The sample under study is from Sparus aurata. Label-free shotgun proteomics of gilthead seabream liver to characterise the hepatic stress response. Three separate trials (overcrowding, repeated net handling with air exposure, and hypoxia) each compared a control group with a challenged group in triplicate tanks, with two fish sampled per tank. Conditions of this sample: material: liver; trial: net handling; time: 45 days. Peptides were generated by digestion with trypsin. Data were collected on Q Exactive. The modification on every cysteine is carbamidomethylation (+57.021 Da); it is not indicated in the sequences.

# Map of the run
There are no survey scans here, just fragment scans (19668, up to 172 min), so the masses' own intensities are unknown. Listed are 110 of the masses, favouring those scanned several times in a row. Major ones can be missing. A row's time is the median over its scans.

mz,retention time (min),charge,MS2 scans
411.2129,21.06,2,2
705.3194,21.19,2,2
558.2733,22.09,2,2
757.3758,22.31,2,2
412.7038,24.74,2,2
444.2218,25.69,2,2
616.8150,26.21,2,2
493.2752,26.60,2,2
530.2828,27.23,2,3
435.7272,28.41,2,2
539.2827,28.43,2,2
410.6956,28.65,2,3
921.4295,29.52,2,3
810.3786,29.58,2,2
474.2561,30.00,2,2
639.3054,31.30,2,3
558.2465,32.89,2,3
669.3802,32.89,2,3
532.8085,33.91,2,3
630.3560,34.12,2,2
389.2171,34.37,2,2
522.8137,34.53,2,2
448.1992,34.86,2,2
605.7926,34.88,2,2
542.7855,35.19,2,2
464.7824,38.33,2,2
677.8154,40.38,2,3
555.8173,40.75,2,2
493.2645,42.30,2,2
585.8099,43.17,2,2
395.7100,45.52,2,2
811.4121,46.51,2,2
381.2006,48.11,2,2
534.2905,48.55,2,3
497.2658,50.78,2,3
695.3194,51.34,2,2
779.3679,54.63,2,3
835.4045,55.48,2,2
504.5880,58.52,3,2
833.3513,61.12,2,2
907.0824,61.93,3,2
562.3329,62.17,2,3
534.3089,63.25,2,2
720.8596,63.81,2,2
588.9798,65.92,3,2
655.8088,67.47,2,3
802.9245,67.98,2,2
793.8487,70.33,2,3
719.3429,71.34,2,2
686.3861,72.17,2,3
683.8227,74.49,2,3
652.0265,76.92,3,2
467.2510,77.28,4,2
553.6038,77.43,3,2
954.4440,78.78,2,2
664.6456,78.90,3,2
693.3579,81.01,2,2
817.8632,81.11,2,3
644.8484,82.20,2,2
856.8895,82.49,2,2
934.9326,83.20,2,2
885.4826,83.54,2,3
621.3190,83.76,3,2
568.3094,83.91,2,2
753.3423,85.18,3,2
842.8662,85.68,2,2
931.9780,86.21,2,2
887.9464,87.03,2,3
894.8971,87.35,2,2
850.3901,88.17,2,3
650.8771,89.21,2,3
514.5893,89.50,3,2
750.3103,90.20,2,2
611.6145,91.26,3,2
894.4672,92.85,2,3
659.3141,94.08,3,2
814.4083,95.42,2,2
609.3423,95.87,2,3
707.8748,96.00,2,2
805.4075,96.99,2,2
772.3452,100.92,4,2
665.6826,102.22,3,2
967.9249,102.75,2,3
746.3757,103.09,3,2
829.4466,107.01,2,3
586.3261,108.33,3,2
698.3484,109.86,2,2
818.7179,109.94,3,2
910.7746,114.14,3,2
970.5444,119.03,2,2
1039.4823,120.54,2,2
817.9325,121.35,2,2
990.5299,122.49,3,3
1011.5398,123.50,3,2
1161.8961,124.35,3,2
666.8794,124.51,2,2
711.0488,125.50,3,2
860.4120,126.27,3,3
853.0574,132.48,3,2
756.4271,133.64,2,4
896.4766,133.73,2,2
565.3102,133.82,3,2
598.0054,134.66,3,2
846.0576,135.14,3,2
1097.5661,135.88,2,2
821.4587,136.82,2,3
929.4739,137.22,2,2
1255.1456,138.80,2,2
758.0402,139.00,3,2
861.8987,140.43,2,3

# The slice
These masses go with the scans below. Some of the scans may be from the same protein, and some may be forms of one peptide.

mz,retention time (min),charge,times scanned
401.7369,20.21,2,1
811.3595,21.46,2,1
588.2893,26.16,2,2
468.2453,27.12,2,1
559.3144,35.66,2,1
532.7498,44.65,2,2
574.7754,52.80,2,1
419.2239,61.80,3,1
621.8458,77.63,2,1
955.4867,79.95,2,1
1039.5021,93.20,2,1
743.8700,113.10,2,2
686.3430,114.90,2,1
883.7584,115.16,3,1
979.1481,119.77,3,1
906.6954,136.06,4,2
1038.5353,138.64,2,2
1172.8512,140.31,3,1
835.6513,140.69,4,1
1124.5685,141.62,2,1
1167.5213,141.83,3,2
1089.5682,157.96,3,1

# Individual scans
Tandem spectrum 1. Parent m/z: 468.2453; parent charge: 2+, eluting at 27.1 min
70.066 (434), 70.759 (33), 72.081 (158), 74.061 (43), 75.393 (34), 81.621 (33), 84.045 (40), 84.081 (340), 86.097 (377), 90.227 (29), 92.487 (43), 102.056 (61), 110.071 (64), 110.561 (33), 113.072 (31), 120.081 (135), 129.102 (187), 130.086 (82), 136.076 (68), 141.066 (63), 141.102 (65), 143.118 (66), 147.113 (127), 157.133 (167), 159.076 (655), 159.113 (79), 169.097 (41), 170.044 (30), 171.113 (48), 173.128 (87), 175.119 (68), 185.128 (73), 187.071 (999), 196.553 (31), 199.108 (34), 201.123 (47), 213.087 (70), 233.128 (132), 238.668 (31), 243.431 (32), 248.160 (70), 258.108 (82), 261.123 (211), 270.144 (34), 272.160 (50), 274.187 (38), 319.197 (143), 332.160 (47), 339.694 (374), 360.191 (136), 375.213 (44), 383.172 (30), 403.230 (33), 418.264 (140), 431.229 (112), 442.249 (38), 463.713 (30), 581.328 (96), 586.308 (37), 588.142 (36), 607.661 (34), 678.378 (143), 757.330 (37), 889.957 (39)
First choice: DAAPYVATK (confidence 0.99)
Protein: 17-beta-hydroxysteroid dehydrogenase 14 (HSD17B14, A0A671X6V8)
Annotation:
70.066 434 P immonium
70.759 33 ?
72.081 158 V immonium
74.061 43 T immonium
75.393 34 ?
81.621 33 ?
84.045 40 ?
84.081 340 K-NH3 immonium
86.097 377 ?
90.227 29 ?
92.487 43 ?
102.056 61 ?
110.071 64 ?
110.561 33 ?
113.072 31 ?
120.081 135 ?
129.102 187 y1-H2O
130.086 82 y1-NH3
136.076 68 Y immonium
141.066 63 ?
141.102 65 internal-AP-CO
143.118 66 internal-VA-CO
147.113 127 y1
157.133 167 ?
159.076 655 a2
159.113 79 ?
169.097 41 internal-AP
170.044 30 ?
171.113 48 internal-VA
173.128 87 ?
175.119 68 ?
185.128 73 ?
187.071 999 b2
196.553 31 ?
199.108 34 ?
201.123 47 y4-NH3²⁺
213.087 70 ?
233.128 132 internal-PY-CO
238.668 31 ?
243.431 32 ?
248.160 70 y2
258.108 82 b3
261.123 211 internal-PY
270.144 34 ?
272.160 50 internal-VAT
274.187 38 ?
319.197 143 y3
332.160 47 internal-APY
339.694 374 y6²⁺
360.191 136 internal-PYV
375.213 44 y7²⁺
383.172 30 ?
403.230 33 ?
418.264 140 y4
431.229 112 internal-APYV
442.249 38 ?
463.713 30 ?
581.328 96 y5
586.308 37 ?
588.142 36 ?
607.661 34 ?
678.378 143 y6
757.330 37 ?
889.957 39 ?

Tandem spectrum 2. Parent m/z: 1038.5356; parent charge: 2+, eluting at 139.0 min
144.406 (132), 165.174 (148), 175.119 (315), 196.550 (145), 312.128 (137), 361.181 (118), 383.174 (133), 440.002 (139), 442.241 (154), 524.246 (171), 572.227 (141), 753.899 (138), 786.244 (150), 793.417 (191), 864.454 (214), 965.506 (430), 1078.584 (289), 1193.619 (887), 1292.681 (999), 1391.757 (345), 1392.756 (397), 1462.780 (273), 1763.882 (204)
First choice: LAQGDEAVVDITAGVLYADR (confidence 0.99)
Protein: Peroxisomal sarcosine oxidase (PIPOX, A0A671X410)
Annotation:
144.406 132 ?
165.174 148 ?
175.119 315 y1
196.550 145 ?
312.128 137 ?
361.181 118 y3
383.174 133 ?
440.002 139 ?
442.241 154 ?
524.246 171 y4
572.227 141 ?
753.899 138 ?
786.244 150 ?
793.417 191 y7
864.454 214 y8
965.506 430 y9
1078.584 289 y10
1193.619 887 y11
1292.681 999 y12
1391.757 345 y13
1392.756 397 y13 isotope
1462.780 273 y14
1763.882 204 y17

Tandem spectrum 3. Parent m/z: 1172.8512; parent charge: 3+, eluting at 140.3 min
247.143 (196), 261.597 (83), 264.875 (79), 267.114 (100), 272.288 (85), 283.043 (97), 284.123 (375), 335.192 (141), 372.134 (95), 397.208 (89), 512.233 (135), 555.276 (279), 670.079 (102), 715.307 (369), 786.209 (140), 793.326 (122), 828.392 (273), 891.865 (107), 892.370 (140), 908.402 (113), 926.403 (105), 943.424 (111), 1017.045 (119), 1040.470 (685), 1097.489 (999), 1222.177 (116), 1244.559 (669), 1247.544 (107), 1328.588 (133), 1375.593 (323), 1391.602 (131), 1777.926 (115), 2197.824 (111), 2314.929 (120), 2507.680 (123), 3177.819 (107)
First choice: VFPADLDQTAM[Oxidation]HGESSYYIMFGPDICGYSTK (confidence 0.50) / VFPADLDQTAMHGESSYYIM[Oxidation]FGPDICGYSTK (confidence 0.35)
Protein: Calreticulin (calr3b, A0A671YW03)
Annotation, assuming the first:
247.143 196 b2
261.597 83 ?
264.875 79 ?
267.114 100 ?
272.288 85 ?
283.043 97 ?
284.123 375 internal-PAD
335.192 141 y3
372.134 95 ?
397.208 89 internal-PADL
512.233 135 internal-PADLD
555.276 279 y5
670.079 102 ?
715.307 369 y6
786.209 140 ?
793.326 122 ?
828.392 273 y7
891.865 107 ?
892.370 140 ?
908.402 113 ?
926.403 105 ?
943.424 111 y8
1017.045 119 ?
1040.470 685 y9
1097.489 999 y10
1222.177 116 ?
1244.559 669 y11
1247.544 107 ?
1328.588 133 ?
1375.593 323 y12
1391.602 131 ?
1777.926 115 ?
2197.824 111 ?
2314.929 120 ?
2507.680 123 ?
3177.819 107 ?

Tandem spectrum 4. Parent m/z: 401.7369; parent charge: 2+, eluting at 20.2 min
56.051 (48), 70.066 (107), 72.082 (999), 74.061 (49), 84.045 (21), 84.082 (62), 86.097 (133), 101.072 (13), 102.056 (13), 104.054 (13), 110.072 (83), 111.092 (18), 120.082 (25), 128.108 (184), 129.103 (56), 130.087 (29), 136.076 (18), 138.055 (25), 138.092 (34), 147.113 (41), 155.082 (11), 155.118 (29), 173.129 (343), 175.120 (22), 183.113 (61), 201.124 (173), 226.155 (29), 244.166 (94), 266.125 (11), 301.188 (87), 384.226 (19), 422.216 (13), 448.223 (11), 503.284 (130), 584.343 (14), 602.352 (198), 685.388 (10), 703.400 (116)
First choice: VTVTTGPK (confidence 0.95)
Protein: Fatty acid-binding protein, liver (FABP1, A0A671V0C2)
Annotation:
56.051 48 ?
70.066 107 P immonium
72.082 999 V immonium
74.061 49 T immonium
84.045 21 ?
84.082 62 K-NH3 immonium
86.097 133 ?
101.072 13 ?
102.056 13 ?
104.054 13 ?
110.072 83 ?
111.092 18 ?
120.082 25 ?
128.108 184 ?
129.103 56 y1-H2O
130.087 29 y1-NH3
136.076 18 ?
138.055 25 ?
138.092 34 ?
147.113 41 y1
155.082 11 internal-GP
155.118 29 ?
173.129 343 a2
175.120 22 ?
183.113 61 b2-H2O
201.124 173 b2
226.155 29 y2-H2O
244.166 94 y2
266.125 11 ?
301.188 87 y3
384.226 19 y4-H2O
422.216 13 ?
448.223 11 ?
503.284 130 y5
584.343 14 y6-H2O
602.352 198 y6
685.388 10 y7-H2O
703.400 116 y7

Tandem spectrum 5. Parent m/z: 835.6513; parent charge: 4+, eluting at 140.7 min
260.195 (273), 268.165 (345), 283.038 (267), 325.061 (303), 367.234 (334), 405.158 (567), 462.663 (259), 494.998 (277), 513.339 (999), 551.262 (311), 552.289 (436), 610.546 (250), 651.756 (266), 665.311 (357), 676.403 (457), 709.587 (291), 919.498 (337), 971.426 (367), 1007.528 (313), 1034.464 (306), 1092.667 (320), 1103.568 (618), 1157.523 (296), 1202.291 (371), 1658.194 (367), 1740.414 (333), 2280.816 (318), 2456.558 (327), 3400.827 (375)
First choice: FPCFLLTEGEESNEHIYGLPSNEYPGLVK (confidence 0.60)
Protein: Peroxisomal sarcosine oxidase (PIPOX, A0A671X410), if the peptide is right
Annotation:
260.195 273 ?
268.165 345 internal-GLP
283.038 267 ?
325.061 303 ?
367.234 334 internal-PGLV
405.158 567 b3
462.663 259 ?
494.998 277 ?
513.339 999 y5
551.262 311 ?
552.289 436 y10²⁺
610.546 250 ?
651.756 266 ?
665.311 357 b5
676.403 457 y6
709.587 291 ?
919.498 337 ?
971.426 367 ?
1007.528 313 ?
1034.464 306 ?
1092.667 320 ?
1103.568 618 y10
1157.523 296 ?
1202.291 371 ?
1658.194 367 ?
1740.414 333 ?
2280.816 318 ?
2456.558 327 ?
3400.827 375 ?

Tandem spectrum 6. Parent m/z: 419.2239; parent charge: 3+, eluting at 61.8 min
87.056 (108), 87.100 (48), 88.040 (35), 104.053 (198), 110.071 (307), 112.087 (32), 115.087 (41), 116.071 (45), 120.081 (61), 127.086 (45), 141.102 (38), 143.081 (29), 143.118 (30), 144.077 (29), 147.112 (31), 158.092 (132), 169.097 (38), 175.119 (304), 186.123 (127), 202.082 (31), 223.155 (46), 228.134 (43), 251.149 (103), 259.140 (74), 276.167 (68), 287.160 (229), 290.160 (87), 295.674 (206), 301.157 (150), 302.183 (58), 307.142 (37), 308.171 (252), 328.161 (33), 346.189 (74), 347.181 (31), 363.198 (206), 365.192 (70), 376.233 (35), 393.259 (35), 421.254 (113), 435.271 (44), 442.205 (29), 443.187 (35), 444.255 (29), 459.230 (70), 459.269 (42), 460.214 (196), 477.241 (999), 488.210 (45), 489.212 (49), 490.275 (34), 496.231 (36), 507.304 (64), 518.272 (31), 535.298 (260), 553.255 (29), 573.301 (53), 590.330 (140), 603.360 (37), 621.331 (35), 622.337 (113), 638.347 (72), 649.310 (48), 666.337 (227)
First choice: GLHLNMLNSTR (confidence 0.99)
Protein: Epoxide hydrolase 1 (LOC115596303, A0A671YVR0)
Annotation:
87.056 108 N immonium
87.100 48 ?
88.040 35 ?
104.053 198 M immonium
110.071 307 H immonium
112.087 32 R-NH3 immonium
115.087 41 ?
116.071 45 ?
120.081 61 ?
127.086 45 ?
141.102 38 ?
143.081 29 ?
143.118 30 a2
144.077 29 ?
147.112 31 ?
158.092 132 y1-NH3
169.097 38 ?
175.119 304 y1
186.123 127 ?
202.082 31 internal-NS
223.155 46 internal-LH-CO
228.134 43 internal-LN
251.149 103 internal-LH
259.140 74 y2-NH3
276.167 68 y2
287.160 229 ?
290.160 87 b3-H2O
295.674 206 ?
301.157 150 ?
302.183 58 ?
307.142 37 ?
308.171 252 b3
328.161 33 ?
346.189 74 ?
347.181 31 ?
363.198 206 y3
365.192 70 internal-HLN
376.233 35 ?
393.259 35 a4
421.254 113 b4
435.271 44 ?
442.205 29 ?
443.187 35 ?
444.255 29 ?
459.230 70 y4-H2O
459.269 42 ?
460.214 196 y4-NH3
477.241 999 y4
488.210 45 ?
489.212 49 ?
490.275 34 ?
496.231 36 internal-HLNM
507.304 64 a5
518.272 31 b5-NH3
535.298 260 b5
553.255 29 ?
573.301 53 y5-NH3
590.330 140 y5
603.360 37 ?
621.331 35 ?
622.337 113 ?
638.347 72 a6
649.310 48 b6-NH3
666.337 227 b6

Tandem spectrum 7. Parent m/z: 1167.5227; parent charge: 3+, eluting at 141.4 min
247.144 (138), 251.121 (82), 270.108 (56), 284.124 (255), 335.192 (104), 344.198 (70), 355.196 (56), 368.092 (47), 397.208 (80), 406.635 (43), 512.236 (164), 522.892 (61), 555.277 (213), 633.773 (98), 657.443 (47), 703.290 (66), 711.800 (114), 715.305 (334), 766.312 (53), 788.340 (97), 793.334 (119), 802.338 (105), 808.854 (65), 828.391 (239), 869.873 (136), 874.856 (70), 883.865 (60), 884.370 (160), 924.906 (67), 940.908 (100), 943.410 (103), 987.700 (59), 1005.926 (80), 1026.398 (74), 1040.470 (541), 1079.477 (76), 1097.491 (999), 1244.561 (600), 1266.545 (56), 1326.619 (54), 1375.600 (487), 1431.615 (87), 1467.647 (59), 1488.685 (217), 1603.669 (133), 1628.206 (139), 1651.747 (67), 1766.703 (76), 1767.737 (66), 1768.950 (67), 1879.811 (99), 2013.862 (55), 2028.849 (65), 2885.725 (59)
First choice: VFPADLDQTAMHGESSYYIMFGPDICGYSTK (confidence 0.90)
Protein: Calreticulin (calr3b, A0A671YW03)
Annotation:
247.144 138 b2
251.121 82 ?
270.108 56 internal-GPD
284.124 255 internal-PAD
335.192 104 y3
344.198 70 b3
355.196 56 ?
368.092 47 ?
397.208 80 internal-PADL
406.635 43 ?
512.236 164 internal-PADLD
522.892 61 ?
555.277 213 y5
633.773 98 ?
657.443 47 ?
703.290 66 ?
711.800 114 ?
715.305 334 y6
766.312 53 ?
788.340 97 ?
793.334 119 ?
802.338 105 ?
808.854 65 ?
828.391 239 y7
869.873 136 ?
874.856 70 ?
883.865 60 ?
884.370 160 ?
924.906 67 ?
940.908 100 ?
943.410 103 y8
987.700 59 ?
1005.926 80 ?
1026.398 74 ?
1040.470 541 y9
1079.477 76 y10-H2O
1097.491 999 y10
1244.561 600 y11
1266.545 56 ?
1326.619 54 b12
1375.600 487 y12
1431.615 87 ?
1467.647 59 ?
1488.685 217 y13
1603.669 133 ?
1628.206 139 ?
1651.747 67 y14
1766.703 76 ?
1767.737 66 ?
1768.950 67 ?
1879.811 99 ?
2013.862 55 ?
2028.849 65 ?
2885.725 59 ?

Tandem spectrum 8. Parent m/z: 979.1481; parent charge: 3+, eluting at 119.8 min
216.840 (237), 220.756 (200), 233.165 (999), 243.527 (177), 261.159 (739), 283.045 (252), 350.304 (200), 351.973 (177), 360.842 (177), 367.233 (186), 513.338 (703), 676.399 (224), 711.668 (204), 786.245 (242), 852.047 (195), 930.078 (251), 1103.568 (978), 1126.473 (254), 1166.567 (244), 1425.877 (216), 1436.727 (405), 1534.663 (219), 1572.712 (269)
First choice: FLLTEGEESNEHIYGLPSNEYPGLVK (confidence 0.60)
Protein: Peroxisomal sarcosine oxidase (PIPOX, A0A671X410), if the peptide is right
Annotation:
216.840 237 ?
220.756 200 ?
233.165 999 a2
243.527 177 ?
261.159 739 b2
283.045 252 ?
350.304 200 ?
351.973 177 ?
360.842 177 ?
367.233 186 internal-PGLV
513.338 703 y5
676.399 224 y6
711.668 204 ?
786.245 242 ?
852.047 195 ?
930.078 251 ?
1103.568 978 y10
1126.473 254 ?
1166.567 244 y21²⁺
1425.877 216 ?
1436.727 405 y13
1534.663 219 ?
1572.712 269 ?

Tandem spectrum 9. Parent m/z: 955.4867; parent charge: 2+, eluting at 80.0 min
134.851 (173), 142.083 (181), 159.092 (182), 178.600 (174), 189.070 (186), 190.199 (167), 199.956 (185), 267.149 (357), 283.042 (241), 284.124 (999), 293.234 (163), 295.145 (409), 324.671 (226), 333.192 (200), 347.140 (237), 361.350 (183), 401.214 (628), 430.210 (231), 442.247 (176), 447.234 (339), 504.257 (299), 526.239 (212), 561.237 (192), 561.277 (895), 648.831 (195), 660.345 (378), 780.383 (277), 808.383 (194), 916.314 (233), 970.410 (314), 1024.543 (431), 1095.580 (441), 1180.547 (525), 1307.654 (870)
First choice: no reliable match

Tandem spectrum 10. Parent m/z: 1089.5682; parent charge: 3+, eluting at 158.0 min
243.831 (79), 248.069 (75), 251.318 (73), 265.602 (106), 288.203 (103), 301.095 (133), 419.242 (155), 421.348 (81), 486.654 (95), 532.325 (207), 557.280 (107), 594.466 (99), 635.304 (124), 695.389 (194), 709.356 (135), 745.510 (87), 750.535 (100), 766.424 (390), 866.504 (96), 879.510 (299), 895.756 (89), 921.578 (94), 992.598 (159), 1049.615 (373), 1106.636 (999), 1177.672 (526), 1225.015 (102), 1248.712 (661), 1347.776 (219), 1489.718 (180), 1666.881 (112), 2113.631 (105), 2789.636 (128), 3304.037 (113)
First choice: ETFSGLDAVQQQLAICSAVAAGGILAYLMLR (confidence 0.90)
Protein: Epoxide hydrolase 1 (LOC115596303, A0A671YVR0)
Annotation:
243.831 79 ?
248.069 75 internal-CS
251.318 73 ?
265.602 106 ?
288.203 103 y2
301.095 133 ?
419.242 155 y3
421.348 81 ?
486.654 95 ?
532.325 207 y4
557.280 107 ?
594.466 99 ?
635.304 124 b6
695.389 194 y5
709.356 135 ?
745.510 87 ?
750.535 100 ?
766.424 390 y6
866.504 96 ?
879.510 299 y7
895.756 89 ?
921.578 94 ?
992.598 159 y8
1049.615 373 y9
1106.636 999 y10
1177.672 526 y11
1225.015 102 ?
1248.712 661 y12
1347.776 219 y13
1489.718 180 ?
1666.881 112 ?
2113.631 105 ?
2789.636 128 ?
3304.037 113 ?

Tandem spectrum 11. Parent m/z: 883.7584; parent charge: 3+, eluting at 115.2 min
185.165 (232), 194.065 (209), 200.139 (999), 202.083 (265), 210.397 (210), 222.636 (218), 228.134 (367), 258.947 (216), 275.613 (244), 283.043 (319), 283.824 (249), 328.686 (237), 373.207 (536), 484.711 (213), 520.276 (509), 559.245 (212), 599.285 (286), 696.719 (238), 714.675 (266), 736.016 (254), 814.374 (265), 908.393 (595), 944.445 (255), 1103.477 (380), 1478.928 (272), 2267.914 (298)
First choice: NIADDYIHVSATLNTISADDSTANK (confidence 0.60)
Protein: Sorting nexin (SNX5, A0A671YVH5), if the peptide is right
Annotation:
185.165 232 ?
194.065 209 ?
200.139 999 a2
202.083 265 ?
210.397 210 ?
222.636 218 ?
228.134 367 b2
258.947 216 ?
275.613 244 ?
283.043 319 ?
283.824 249 ?
328.686 237 ?
373.207 536 internal-SATL
484.711 213 ?
520.276 509 y5
559.245 212 ?
599.285 286 ?
696.719 238 ?
714.675 266 ?
736.016 254 ?
814.374 265 ?
908.393 595 y9
944.445 255 ?
1103.477 380 ?
1478.928 272 ?
2267.914 298 ?

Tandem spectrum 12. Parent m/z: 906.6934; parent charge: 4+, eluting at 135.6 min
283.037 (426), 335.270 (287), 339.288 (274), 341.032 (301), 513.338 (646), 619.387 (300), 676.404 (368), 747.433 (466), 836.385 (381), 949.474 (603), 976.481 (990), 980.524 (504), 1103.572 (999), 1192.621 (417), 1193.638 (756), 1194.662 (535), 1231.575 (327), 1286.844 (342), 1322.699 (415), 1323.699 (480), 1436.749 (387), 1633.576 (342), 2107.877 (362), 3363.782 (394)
First choice: QRFPCFLLTEGEESNEHIYGLPSNEYPGLVK (confidence 0.60)
Protein: Peroxisomal sarcosine oxidase (PIPOX, A0A671X410), if the peptide is right
Annotation:
283.037 426 ?
335.270 287 ?
339.288 274 ?
341.032 301 ?
513.338 646 y5
619.387 300 ?
676.404 368 y6
747.433 466 ?
836.385 381 b6
949.474 603 b7
976.481 990 ?
980.524 504 ?
1103.572 999 y10
1192.621 417 ?
1193.638 756 ?
1194.662 535 ?
1231.575 327 ?
1286.844 342 ?
1322.699 415 ?
1323.699 480 ?
1436.749 387 y13
1633.576 342 ?
2107.877 362 ?
3363.782 394 ?

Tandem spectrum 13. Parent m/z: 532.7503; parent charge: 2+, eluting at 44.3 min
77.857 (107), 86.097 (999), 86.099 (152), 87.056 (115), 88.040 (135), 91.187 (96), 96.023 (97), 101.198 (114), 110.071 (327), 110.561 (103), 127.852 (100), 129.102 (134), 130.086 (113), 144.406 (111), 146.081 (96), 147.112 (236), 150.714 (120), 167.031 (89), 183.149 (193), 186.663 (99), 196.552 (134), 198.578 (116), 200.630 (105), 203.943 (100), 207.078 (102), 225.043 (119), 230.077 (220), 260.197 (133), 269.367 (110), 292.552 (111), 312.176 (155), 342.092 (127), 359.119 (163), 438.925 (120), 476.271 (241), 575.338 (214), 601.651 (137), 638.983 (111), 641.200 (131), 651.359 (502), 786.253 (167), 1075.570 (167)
First choice: DNEMVTDIK (confidence 0.99)
Protein: Peroxisomal sarcosine oxidase (PIPOX, A0A671X410)
Annotation:
77.857 107 ?
86.097 999 L/I immonium
86.099 152 ?
87.056 115 N immonium
88.040 135 a1
91.187 96 ?
96.023 97 ?
101.198 114 ?
110.071 327 ?
110.561 103 ?
127.852 100 ?
129.102 134 y1-H2O
130.086 113 y1-NH3
144.406 111 ?
146.081 96 ?
147.112 236 y1
150.714 120 ?
167.031 89 ?
183.149 193 ?
186.663 99 ?
196.552 134 ?
198.578 116 ?
200.630 105 ?
203.943 100 ?
207.078 102 ?
225.043 119 ?
230.077 220 b2
260.197 133 y2
269.367 110 ?
292.552 111 ?
312.176 155 ?
342.092 127 b3-NH3
359.119 163 b3
438.925 120 ?
476.271 241 y4
575.338 214 y5
601.651 137 ?
638.983 111 ?
641.200 131 ?
651.359 502 ?
786.253 167 ?
1075.570 167 ?

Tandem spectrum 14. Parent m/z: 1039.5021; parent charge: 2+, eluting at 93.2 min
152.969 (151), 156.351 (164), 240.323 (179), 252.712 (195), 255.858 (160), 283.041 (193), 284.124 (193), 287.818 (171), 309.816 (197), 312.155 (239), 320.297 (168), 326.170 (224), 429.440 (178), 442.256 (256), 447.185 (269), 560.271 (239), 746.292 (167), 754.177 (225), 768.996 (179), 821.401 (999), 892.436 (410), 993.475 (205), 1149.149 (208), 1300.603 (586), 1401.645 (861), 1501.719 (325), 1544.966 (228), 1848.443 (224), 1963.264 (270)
First choice: LSEFTVTGSTYAPEGEVYK (confidence 0.60)
Protein: a variant or close relative of Calcium-transporting ATPase (ATP2A2, A0A671UQP5), if the peptide is right
Annotation:
152.969 151 ?
156.351 164 ?
240.323 179 ?
252.712 195 ?
255.858 160 ?
283.041 193 ?
284.124 193 internal-PEG
287.818 171 ?
309.816 197 ?
312.155 239 b3-H2O
320.297 168 ?
326.170 224 ?
429.440 178 ?
442.256 256 ?
447.185 269 ?
560.271 239 b5-H2O
746.292 167 ?
754.177 225 ?
768.996 179 ?
821.401 999 y7
892.436 410 y8
993.475 205 ?
1149.149 208 ?
1300.603 586 y12
1401.645 861 y13
1501.719 325 ?
1544.966 228 ?
1848.443 224 ?
1963.264 270 ?

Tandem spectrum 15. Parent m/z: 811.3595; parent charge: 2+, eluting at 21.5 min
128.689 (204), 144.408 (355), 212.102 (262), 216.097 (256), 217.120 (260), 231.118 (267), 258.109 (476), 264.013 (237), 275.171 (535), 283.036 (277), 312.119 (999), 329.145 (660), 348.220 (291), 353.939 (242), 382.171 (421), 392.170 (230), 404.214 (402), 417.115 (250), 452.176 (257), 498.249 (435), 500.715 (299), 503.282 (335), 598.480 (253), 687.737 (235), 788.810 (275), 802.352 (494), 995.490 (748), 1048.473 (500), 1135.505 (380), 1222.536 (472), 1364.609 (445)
First choice: QEAASSGEQCAVEAGK (confidence 0.99)
Protein: Fibronectin type III domain containing 3Ba (FNDC3B, A0A671X7S1)
Annotation:
128.689 204 ?
144.408 355 ?
212.102 262 ?
216.097 256 ?
217.120 260 ?
231.118 267 ?
258.109 476 b2
264.013 237 ?
275.171 535 y3
283.036 277 ?
312.119 999 b3-NH3
329.145 660 b3
348.220 291 ?
353.939 242 ?
382.171 421 b4-H2O
392.170 230 ?
404.214 402 y4
417.115 250 ?
452.176 257 ?
498.249 435 ?
500.715 299 ?
503.282 335 y5
598.480 253 ?
687.737 235 ?
788.810 275 ?
802.352 494 precursor-H2O²⁺
995.490 748 ?
1048.473 500 y10
1135.505 380 y11
1222.536 472 y12
1364.609 445 y14

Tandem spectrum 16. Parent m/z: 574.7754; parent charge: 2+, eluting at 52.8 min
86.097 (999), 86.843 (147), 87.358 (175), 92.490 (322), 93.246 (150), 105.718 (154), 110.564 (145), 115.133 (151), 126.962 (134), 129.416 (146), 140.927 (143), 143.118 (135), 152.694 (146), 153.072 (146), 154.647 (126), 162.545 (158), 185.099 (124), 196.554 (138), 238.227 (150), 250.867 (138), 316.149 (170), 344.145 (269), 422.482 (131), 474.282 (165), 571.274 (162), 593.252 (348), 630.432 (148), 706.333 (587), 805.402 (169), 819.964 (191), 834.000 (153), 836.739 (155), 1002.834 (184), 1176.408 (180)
First choice: DDLVLEDSSR (confidence 0.90)
Protein: Calcium-transporting ATPase (ATP2A2, A0A671UQP5)
Annotation:
86.097 999 L/I immonium
86.843 147 ?
87.358 175 ?
92.490 322 ?
93.246 150 ?
105.718 154 ?
110.564 145 ?
115.133 151 ?
126.962 134 ?
129.416 146 ?
140.927 143 ?
143.118 135 ?
152.694 146 ?
153.072 146 ?
154.647 126 ?
162.545 158 ?
185.099 124 ?
196.554 138 ?
238.227 150 ?
250.867 138 ?
316.149 170 a3
344.145 269 b3
422.482 131 ?
474.282 165 ?
571.274 162 ?
593.252 348 y5
630.432 148 ?
706.333 587 y6
805.402 169 y7
819.964 191 ?
834.000 153 ?
836.739 155 ?
1002.834 184 ?
1176.408 180 ?

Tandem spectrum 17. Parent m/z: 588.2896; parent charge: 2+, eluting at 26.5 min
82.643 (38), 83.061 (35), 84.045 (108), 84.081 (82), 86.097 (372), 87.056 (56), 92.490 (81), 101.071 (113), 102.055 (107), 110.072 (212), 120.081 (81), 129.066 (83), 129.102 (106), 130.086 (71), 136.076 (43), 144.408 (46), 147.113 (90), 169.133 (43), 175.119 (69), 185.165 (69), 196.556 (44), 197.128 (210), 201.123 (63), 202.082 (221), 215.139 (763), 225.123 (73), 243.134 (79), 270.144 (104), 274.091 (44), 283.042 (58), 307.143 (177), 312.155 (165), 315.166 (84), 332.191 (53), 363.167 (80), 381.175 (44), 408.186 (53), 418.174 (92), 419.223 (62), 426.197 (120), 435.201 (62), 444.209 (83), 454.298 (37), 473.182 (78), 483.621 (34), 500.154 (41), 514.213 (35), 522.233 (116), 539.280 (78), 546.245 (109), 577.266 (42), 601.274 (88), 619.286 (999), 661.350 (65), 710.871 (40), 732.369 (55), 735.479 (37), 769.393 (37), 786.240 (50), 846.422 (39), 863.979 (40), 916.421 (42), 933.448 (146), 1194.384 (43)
First choice: EISNIPSQCK (confidence 0.99)
Protein: Translation initiation factor eIF2B subunit delta (EIF2B4, A0A671V5J2)
Annotation:
82.643 38 ?
83.061 35 ?
84.045 108 E-H2O immonium
84.081 82 K-NH3 immonium
86.097 372 L/I immonium
87.056 56 N immonium
92.490 81 ?
101.071 113 Q immonium
102.055 107 a1
110.072 212 ?
120.081 81 ?
129.066 83 ?
129.102 106 y1-H2O
130.086 71 y1-NH3
136.076 43 ?
144.408 46 ?
147.113 90 y1
169.133 43 ?
175.119 69 ?
185.165 69 ?
196.556 44 ?
197.128 210 ?
201.123 63 internal-IS
202.082 221 internal-SN
215.139 763 a2
225.123 73 b2-H2O
243.134 79 b2
270.144 104 ?
274.091 44 ?
283.042 58 ?
307.143 177 y2
312.155 165 b3-H2O
315.166 84 internal-ISN
332.191 53 ?
363.167 80 ?
381.175 44 ?
408.186 53 ?
418.174 92 y3-NH3
419.223 62 ?
426.197 120 b4-H2O
435.201 62 y3
444.209 83 b4
454.298 37 ?
473.182 78 internal-PSQC
483.621 34 ?
500.154 41 ?
514.213 35 ?
522.233 116 y4
539.280 78 b5-H2O
546.245 109 ?
577.266 42 ?
601.274 88 y5-H2O
619.286 999 y5
661.350 65 ?
710.871 40 ?
732.369 55 y6
735.479 37 ?
769.393 37 ?
786.240 50 ?
846.422 39 ?
863.979 40 ?
916.421 42 y8-NH3
933.448 146 y8
1194.384 43 ?

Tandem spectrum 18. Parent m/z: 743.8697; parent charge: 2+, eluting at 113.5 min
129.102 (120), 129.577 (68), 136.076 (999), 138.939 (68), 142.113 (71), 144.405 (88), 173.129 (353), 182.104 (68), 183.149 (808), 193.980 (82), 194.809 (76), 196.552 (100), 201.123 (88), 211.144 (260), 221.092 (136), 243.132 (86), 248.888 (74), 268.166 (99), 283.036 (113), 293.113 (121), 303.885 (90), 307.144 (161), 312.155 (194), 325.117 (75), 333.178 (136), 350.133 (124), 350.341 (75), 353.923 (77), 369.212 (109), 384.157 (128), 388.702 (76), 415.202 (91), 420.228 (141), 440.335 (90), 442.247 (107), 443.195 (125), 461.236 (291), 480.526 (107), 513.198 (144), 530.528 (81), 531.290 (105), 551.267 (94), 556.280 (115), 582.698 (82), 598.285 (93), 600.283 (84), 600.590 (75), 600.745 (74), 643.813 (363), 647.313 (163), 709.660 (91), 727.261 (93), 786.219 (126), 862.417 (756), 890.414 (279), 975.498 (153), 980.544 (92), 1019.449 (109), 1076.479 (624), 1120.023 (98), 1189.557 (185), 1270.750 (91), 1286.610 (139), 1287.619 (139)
First choice: SIPLGEGWWGAGEK (confidence 0.99)
Protein: Epoxide hydrolase 1 (LOC115596303, A0A671YVR0)
Annotation:
129.102 120 y1-H2O
129.577 68 ?
136.076 999 ?
138.939 68 ?
142.113 71 ?
144.405 88 ?
173.129 353 a2
182.104 68 ?
183.149 808 ?
193.980 82 ?
194.809 76 ?
196.552 100 ?
201.123 88 b2
211.144 260 ?
221.092 136 ?
243.132 86 ?
248.888 74 ?
268.166 99 internal-PLG
283.036 113 ?
293.113 121 ?
303.885 90 ?
307.144 161 ?
312.155 194 ?
325.117 75 ?
333.178 136 y3
350.133 124 ?
350.341 75 ?
353.923 77 ?
369.212 109 ?
384.157 128 ?
388.702 76 ?
415.202 91 ?
420.228 141 ?
440.335 90 ?
442.247 107 ?
443.195 125 ?
461.236 291 y5
480.526 107 ?
513.198 144 ?
530.528 81 ?
531.290 105 ?
551.267 94 ?
556.280 115 ?
582.698 82 ?
598.285 93 ?
600.283 84 ?
600.590 75 ?
600.745 74 ?
643.813 363 y12²⁺
647.313 163 y6
709.660 91 ?
727.261 93 ?
786.219 126 ?
862.417 756 ?
890.414 279 y8
975.498 153 ?
980.544 92 ?
1019.449 109 y9
1076.479 624 y10
1120.023 98 ?
1189.557 185 y11
1270.750 91 ?
1286.610 139 y12
1287.619 139 y12 isotope

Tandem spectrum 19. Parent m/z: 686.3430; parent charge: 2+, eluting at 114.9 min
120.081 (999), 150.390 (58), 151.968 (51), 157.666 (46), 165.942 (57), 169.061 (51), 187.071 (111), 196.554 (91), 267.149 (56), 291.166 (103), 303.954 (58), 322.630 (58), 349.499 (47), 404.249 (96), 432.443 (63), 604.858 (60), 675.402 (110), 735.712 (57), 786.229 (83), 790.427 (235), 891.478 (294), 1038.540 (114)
First choice: EGFFTN[Deamidated]GLTLGSK (confidence 0.99)
Protein: Profilin (pfn2, A0A671Z4F9)
Annotation:
120.081 999 F immonium
150.390 58 ?
151.968 51 ?
157.666 46 ?
165.942 57 ?
169.061 51 b2-H2O
187.071 111 b2
196.554 91 ?
267.149 56 ?
291.166 103 y3
303.954 58 ?
322.630 58 ?
349.499 47 ?
404.249 96 y4
432.443 63 ?
604.858 60 ?
675.402 110 y7
735.712 57 ?
786.229 83 ?
790.427 235 y8
891.478 294 y9
1038.540 114 y10

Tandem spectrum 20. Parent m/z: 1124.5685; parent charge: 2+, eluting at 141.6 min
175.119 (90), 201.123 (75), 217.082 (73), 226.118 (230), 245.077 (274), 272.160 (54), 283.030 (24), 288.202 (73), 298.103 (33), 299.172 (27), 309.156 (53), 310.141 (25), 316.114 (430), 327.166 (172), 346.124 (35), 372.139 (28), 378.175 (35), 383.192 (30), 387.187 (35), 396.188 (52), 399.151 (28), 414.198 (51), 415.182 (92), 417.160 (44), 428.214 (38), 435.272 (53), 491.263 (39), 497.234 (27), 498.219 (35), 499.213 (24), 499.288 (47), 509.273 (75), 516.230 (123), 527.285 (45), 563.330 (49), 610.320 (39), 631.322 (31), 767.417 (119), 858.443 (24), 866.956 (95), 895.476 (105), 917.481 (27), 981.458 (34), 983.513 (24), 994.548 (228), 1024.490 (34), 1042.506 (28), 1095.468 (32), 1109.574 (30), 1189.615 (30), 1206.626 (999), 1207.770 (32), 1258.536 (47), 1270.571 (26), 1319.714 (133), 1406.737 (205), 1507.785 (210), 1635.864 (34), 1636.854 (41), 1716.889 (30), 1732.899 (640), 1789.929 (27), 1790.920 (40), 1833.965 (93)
First choice: DEAVTPQTSLPDVQGFQFLR (confidence 0.99)
Protein: Si:dkey-267n13.1 (zgc:110239, A0A671UJQ7)
Annotation:
175.119 90 y1
201.123 75 internal-VT
217.082 73 a2
226.118 230 internal-PQ
245.077 274 b2
272.160 54 internal-AVT
283.030 24 ?
288.202 73 y2
298.103 33 b3-H2O
299.172 27 ?
309.156 53 internal-TPQ-H2O
310.141 25 ?
316.114 430 b3
327.166 172 internal-TPQ
346.124 35 ?
372.139 28 ?
378.175 35 ?
383.192 30 ?
387.187 35 a4
396.188 52 ?
399.151 28 ?
414.198 51 internal-PQTS
415.182 92 b4
417.160 44 ?
428.214 38 internal-TPQT
435.272 53 y3
491.263 39 ?
497.234 27 internal-PDVQG
498.219 35 b5-H2O
499.213 24 ?
499.288 47 ?
509.273 75 ?
516.230 123 b5
527.285 45 internal-PQTSL
563.330 49 y4
610.320 39 ?
631.322 31 ?
767.417 119 y6
858.443 24 y15-NH3²⁺
866.956 95 y15²⁺
895.476 105 y7
917.481 27 y16²⁺
981.458 34 ?
983.513 24 ?
994.548 228 y8
1024.490 34 b10-H2O
1042.506 28 b10
1095.468 32 ?
1109.574 30 y9
1189.615 30 ?
1206.626 999 y10
1207.770 32 ?
1258.536 47 ?
1270.571 26 ?
1319.714 133 y11
1406.737 205 y12
1507.785 210 y13
1635.864 34 y14
1636.854 41 y14 isotope
1716.889 30 ?
1732.899 640 y15
1789.929 27 ?
1790.920 40 ?
1833.965 93 y16

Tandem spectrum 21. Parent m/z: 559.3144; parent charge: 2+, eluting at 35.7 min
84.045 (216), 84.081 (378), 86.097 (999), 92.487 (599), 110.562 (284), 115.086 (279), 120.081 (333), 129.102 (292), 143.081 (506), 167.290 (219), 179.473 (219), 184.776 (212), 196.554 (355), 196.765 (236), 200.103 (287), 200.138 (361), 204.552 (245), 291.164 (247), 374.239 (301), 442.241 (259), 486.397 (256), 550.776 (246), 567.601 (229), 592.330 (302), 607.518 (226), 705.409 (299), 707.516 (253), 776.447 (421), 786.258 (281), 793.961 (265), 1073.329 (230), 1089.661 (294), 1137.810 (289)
First choice: AAAQALSTIGSK (confidence 0.90)
Protein: Phosphopantothenate--cysteine ligase (PPCS, A0A671W681)
Annotation:
84.045 216 Q-NH3 immonium
84.081 378 K-NH3 immonium
86.097 999 L/I immonium
92.487 599 ?
110.562 284 ?
115.086 279 a2
120.081 333 ?
129.102 292 y1-H2O
143.081 506 b2
167.290 219 ?
179.473 219 ?
184.776 212 ?
196.554 355 ?
196.765 236 ?
200.103 287 ?
200.138 361 ?
204.552 245 ?
291.164 247 y3
374.239 301 ?
442.241 259 ?
486.397 256 ?
550.776 246 ?
567.601 229 ?
592.330 302 y6
607.518 226 ?
705.409 299 y7
707.516 253 ?
776.447 421 y8
786.258 281 ?
793.961 265 ?
1073.329 230 ?
1089.661 294 ?
1137.810 289 ?

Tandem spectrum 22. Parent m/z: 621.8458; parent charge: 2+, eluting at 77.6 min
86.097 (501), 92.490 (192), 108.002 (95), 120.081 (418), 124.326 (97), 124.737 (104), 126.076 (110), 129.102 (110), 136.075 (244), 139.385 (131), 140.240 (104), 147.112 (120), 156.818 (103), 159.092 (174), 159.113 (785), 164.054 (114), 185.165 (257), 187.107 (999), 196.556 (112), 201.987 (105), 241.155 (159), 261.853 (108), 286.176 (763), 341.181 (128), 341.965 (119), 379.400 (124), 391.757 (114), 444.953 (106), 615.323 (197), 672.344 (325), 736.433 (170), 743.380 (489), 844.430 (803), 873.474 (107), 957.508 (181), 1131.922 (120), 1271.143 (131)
First choice: SVVITAGPWANK (confidence 0.99)
Protein: Peroxisomal sarcosine oxidase (PIPOX, A0A671X410)
Annotation:
86.097 501 L/I immonium
92.490 192 ?
108.002 95 ?
120.081 418 ?
124.326 97 ?
124.737 104 ?
126.076 110 ?
129.102 110 y1-H2O
136.075 244 ?
139.385 131 ?
140.240 104 ?
147.112 120 y1
156.818 103 ?
159.092 174 W immonium
159.113 785 a2
164.054 114 ?
185.165 257 ?
187.107 999 b2
196.556 112 ?
201.987 105 ?
241.155 159 ?
261.853 108 ?
286.176 763 b3
341.181 128 ?
341.965 119 ?
379.400 124 ?
391.757 114 ?
444.953 106 ?
615.323 197 y5
672.344 325 y6
736.433 170 ?
743.380 489 y7
844.430 803 y8
873.474 107 ?
957.508 181 y9
1131.922 120 ?
1271.143 131 ?

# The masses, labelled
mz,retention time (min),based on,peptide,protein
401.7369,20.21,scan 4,VTVTTGPK,FABP1
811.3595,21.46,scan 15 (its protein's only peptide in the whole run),QEAASSGEQCAVEAGK,FNDC3B (rests on one peptide)
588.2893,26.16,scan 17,EISNIPSQCK,EIF2B4
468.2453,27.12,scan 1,DAAPYVATK,HSD17B14
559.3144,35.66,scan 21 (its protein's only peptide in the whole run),AAAQALSTIGSK,PPCS (rests on one peptide)
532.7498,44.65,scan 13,DNEMVTDIK,PIPOX
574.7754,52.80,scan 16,DDLVLEDSSR,ATP2A2
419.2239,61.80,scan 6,GLHLNMLNSTR,Epoxide hydrolase 1 (A0A671YVR0)
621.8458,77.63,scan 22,SVVITAGPWANK,PIPOX
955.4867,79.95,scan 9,no label,-
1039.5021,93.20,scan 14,LSEFTVTGSTYAPEGEVYK (uncertain),"a variant or close relative of ATP2A2, if the peptide is right"
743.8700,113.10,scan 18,SIPLGEGWWGAGEK,Epoxide hydrolase 1 (A0A671YVR0)
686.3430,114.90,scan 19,EGFFTN[Deamidated]GLTLGSK,pfn2
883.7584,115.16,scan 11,NIADDYIHVSATLNTISADDSTANK (uncertain),"SNX5, if the peptide is right"
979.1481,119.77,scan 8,FLLTEGEESNEHIYGLPSNEYPGLVK (uncertain),"PIPOX, if the peptide is right"
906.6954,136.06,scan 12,QRFPCFLLTEGEESNEHIYGLPSNEYPGLVK (uncertain),"PIPOX, if the peptide is right"
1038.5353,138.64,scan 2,LAQGDEAVVDITAGVLYADR,PIPOX
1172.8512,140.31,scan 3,VFPADLDQTAM[Oxidation]HGESSYYIMFGPDICGYSTK (site uncertain),calr3b
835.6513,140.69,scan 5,FPCFLLTEGEESNEHIYGLPSNEYPGLVK (uncertain),"PIPOX, if the peptide is right"
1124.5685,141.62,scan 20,DEAVTPQTSLPDVQGFQFLR,Si:dkey-267n13.1 (A0A671UJQ7)
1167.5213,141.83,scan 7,VFPADLDQTAMHGESSYYIMFGPDICGYSTK,calr3b
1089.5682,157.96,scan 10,ETFSGLDAVQQQLAICSAVAAGGILAYLMLR,Epoxide hydrolase 1 (A0A671YVR0)

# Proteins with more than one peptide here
- Scans 2, 13 and 22: 3 peptides of Peroxisomal sarcosine oxidase (PIPOX, A0A671X410). These scans cover residues 134-153, 171-179 and 197-208 of its 389 residues. Scans 5, 8 and 12 may belong here too.
- Scans 6, 10 and 18: 3 peptides of Epoxide hydrolase 1 (LOC115596303, A0A671YVR0). These scans cover residues 144-174, 180-193 and 392-402 of its 602 residues.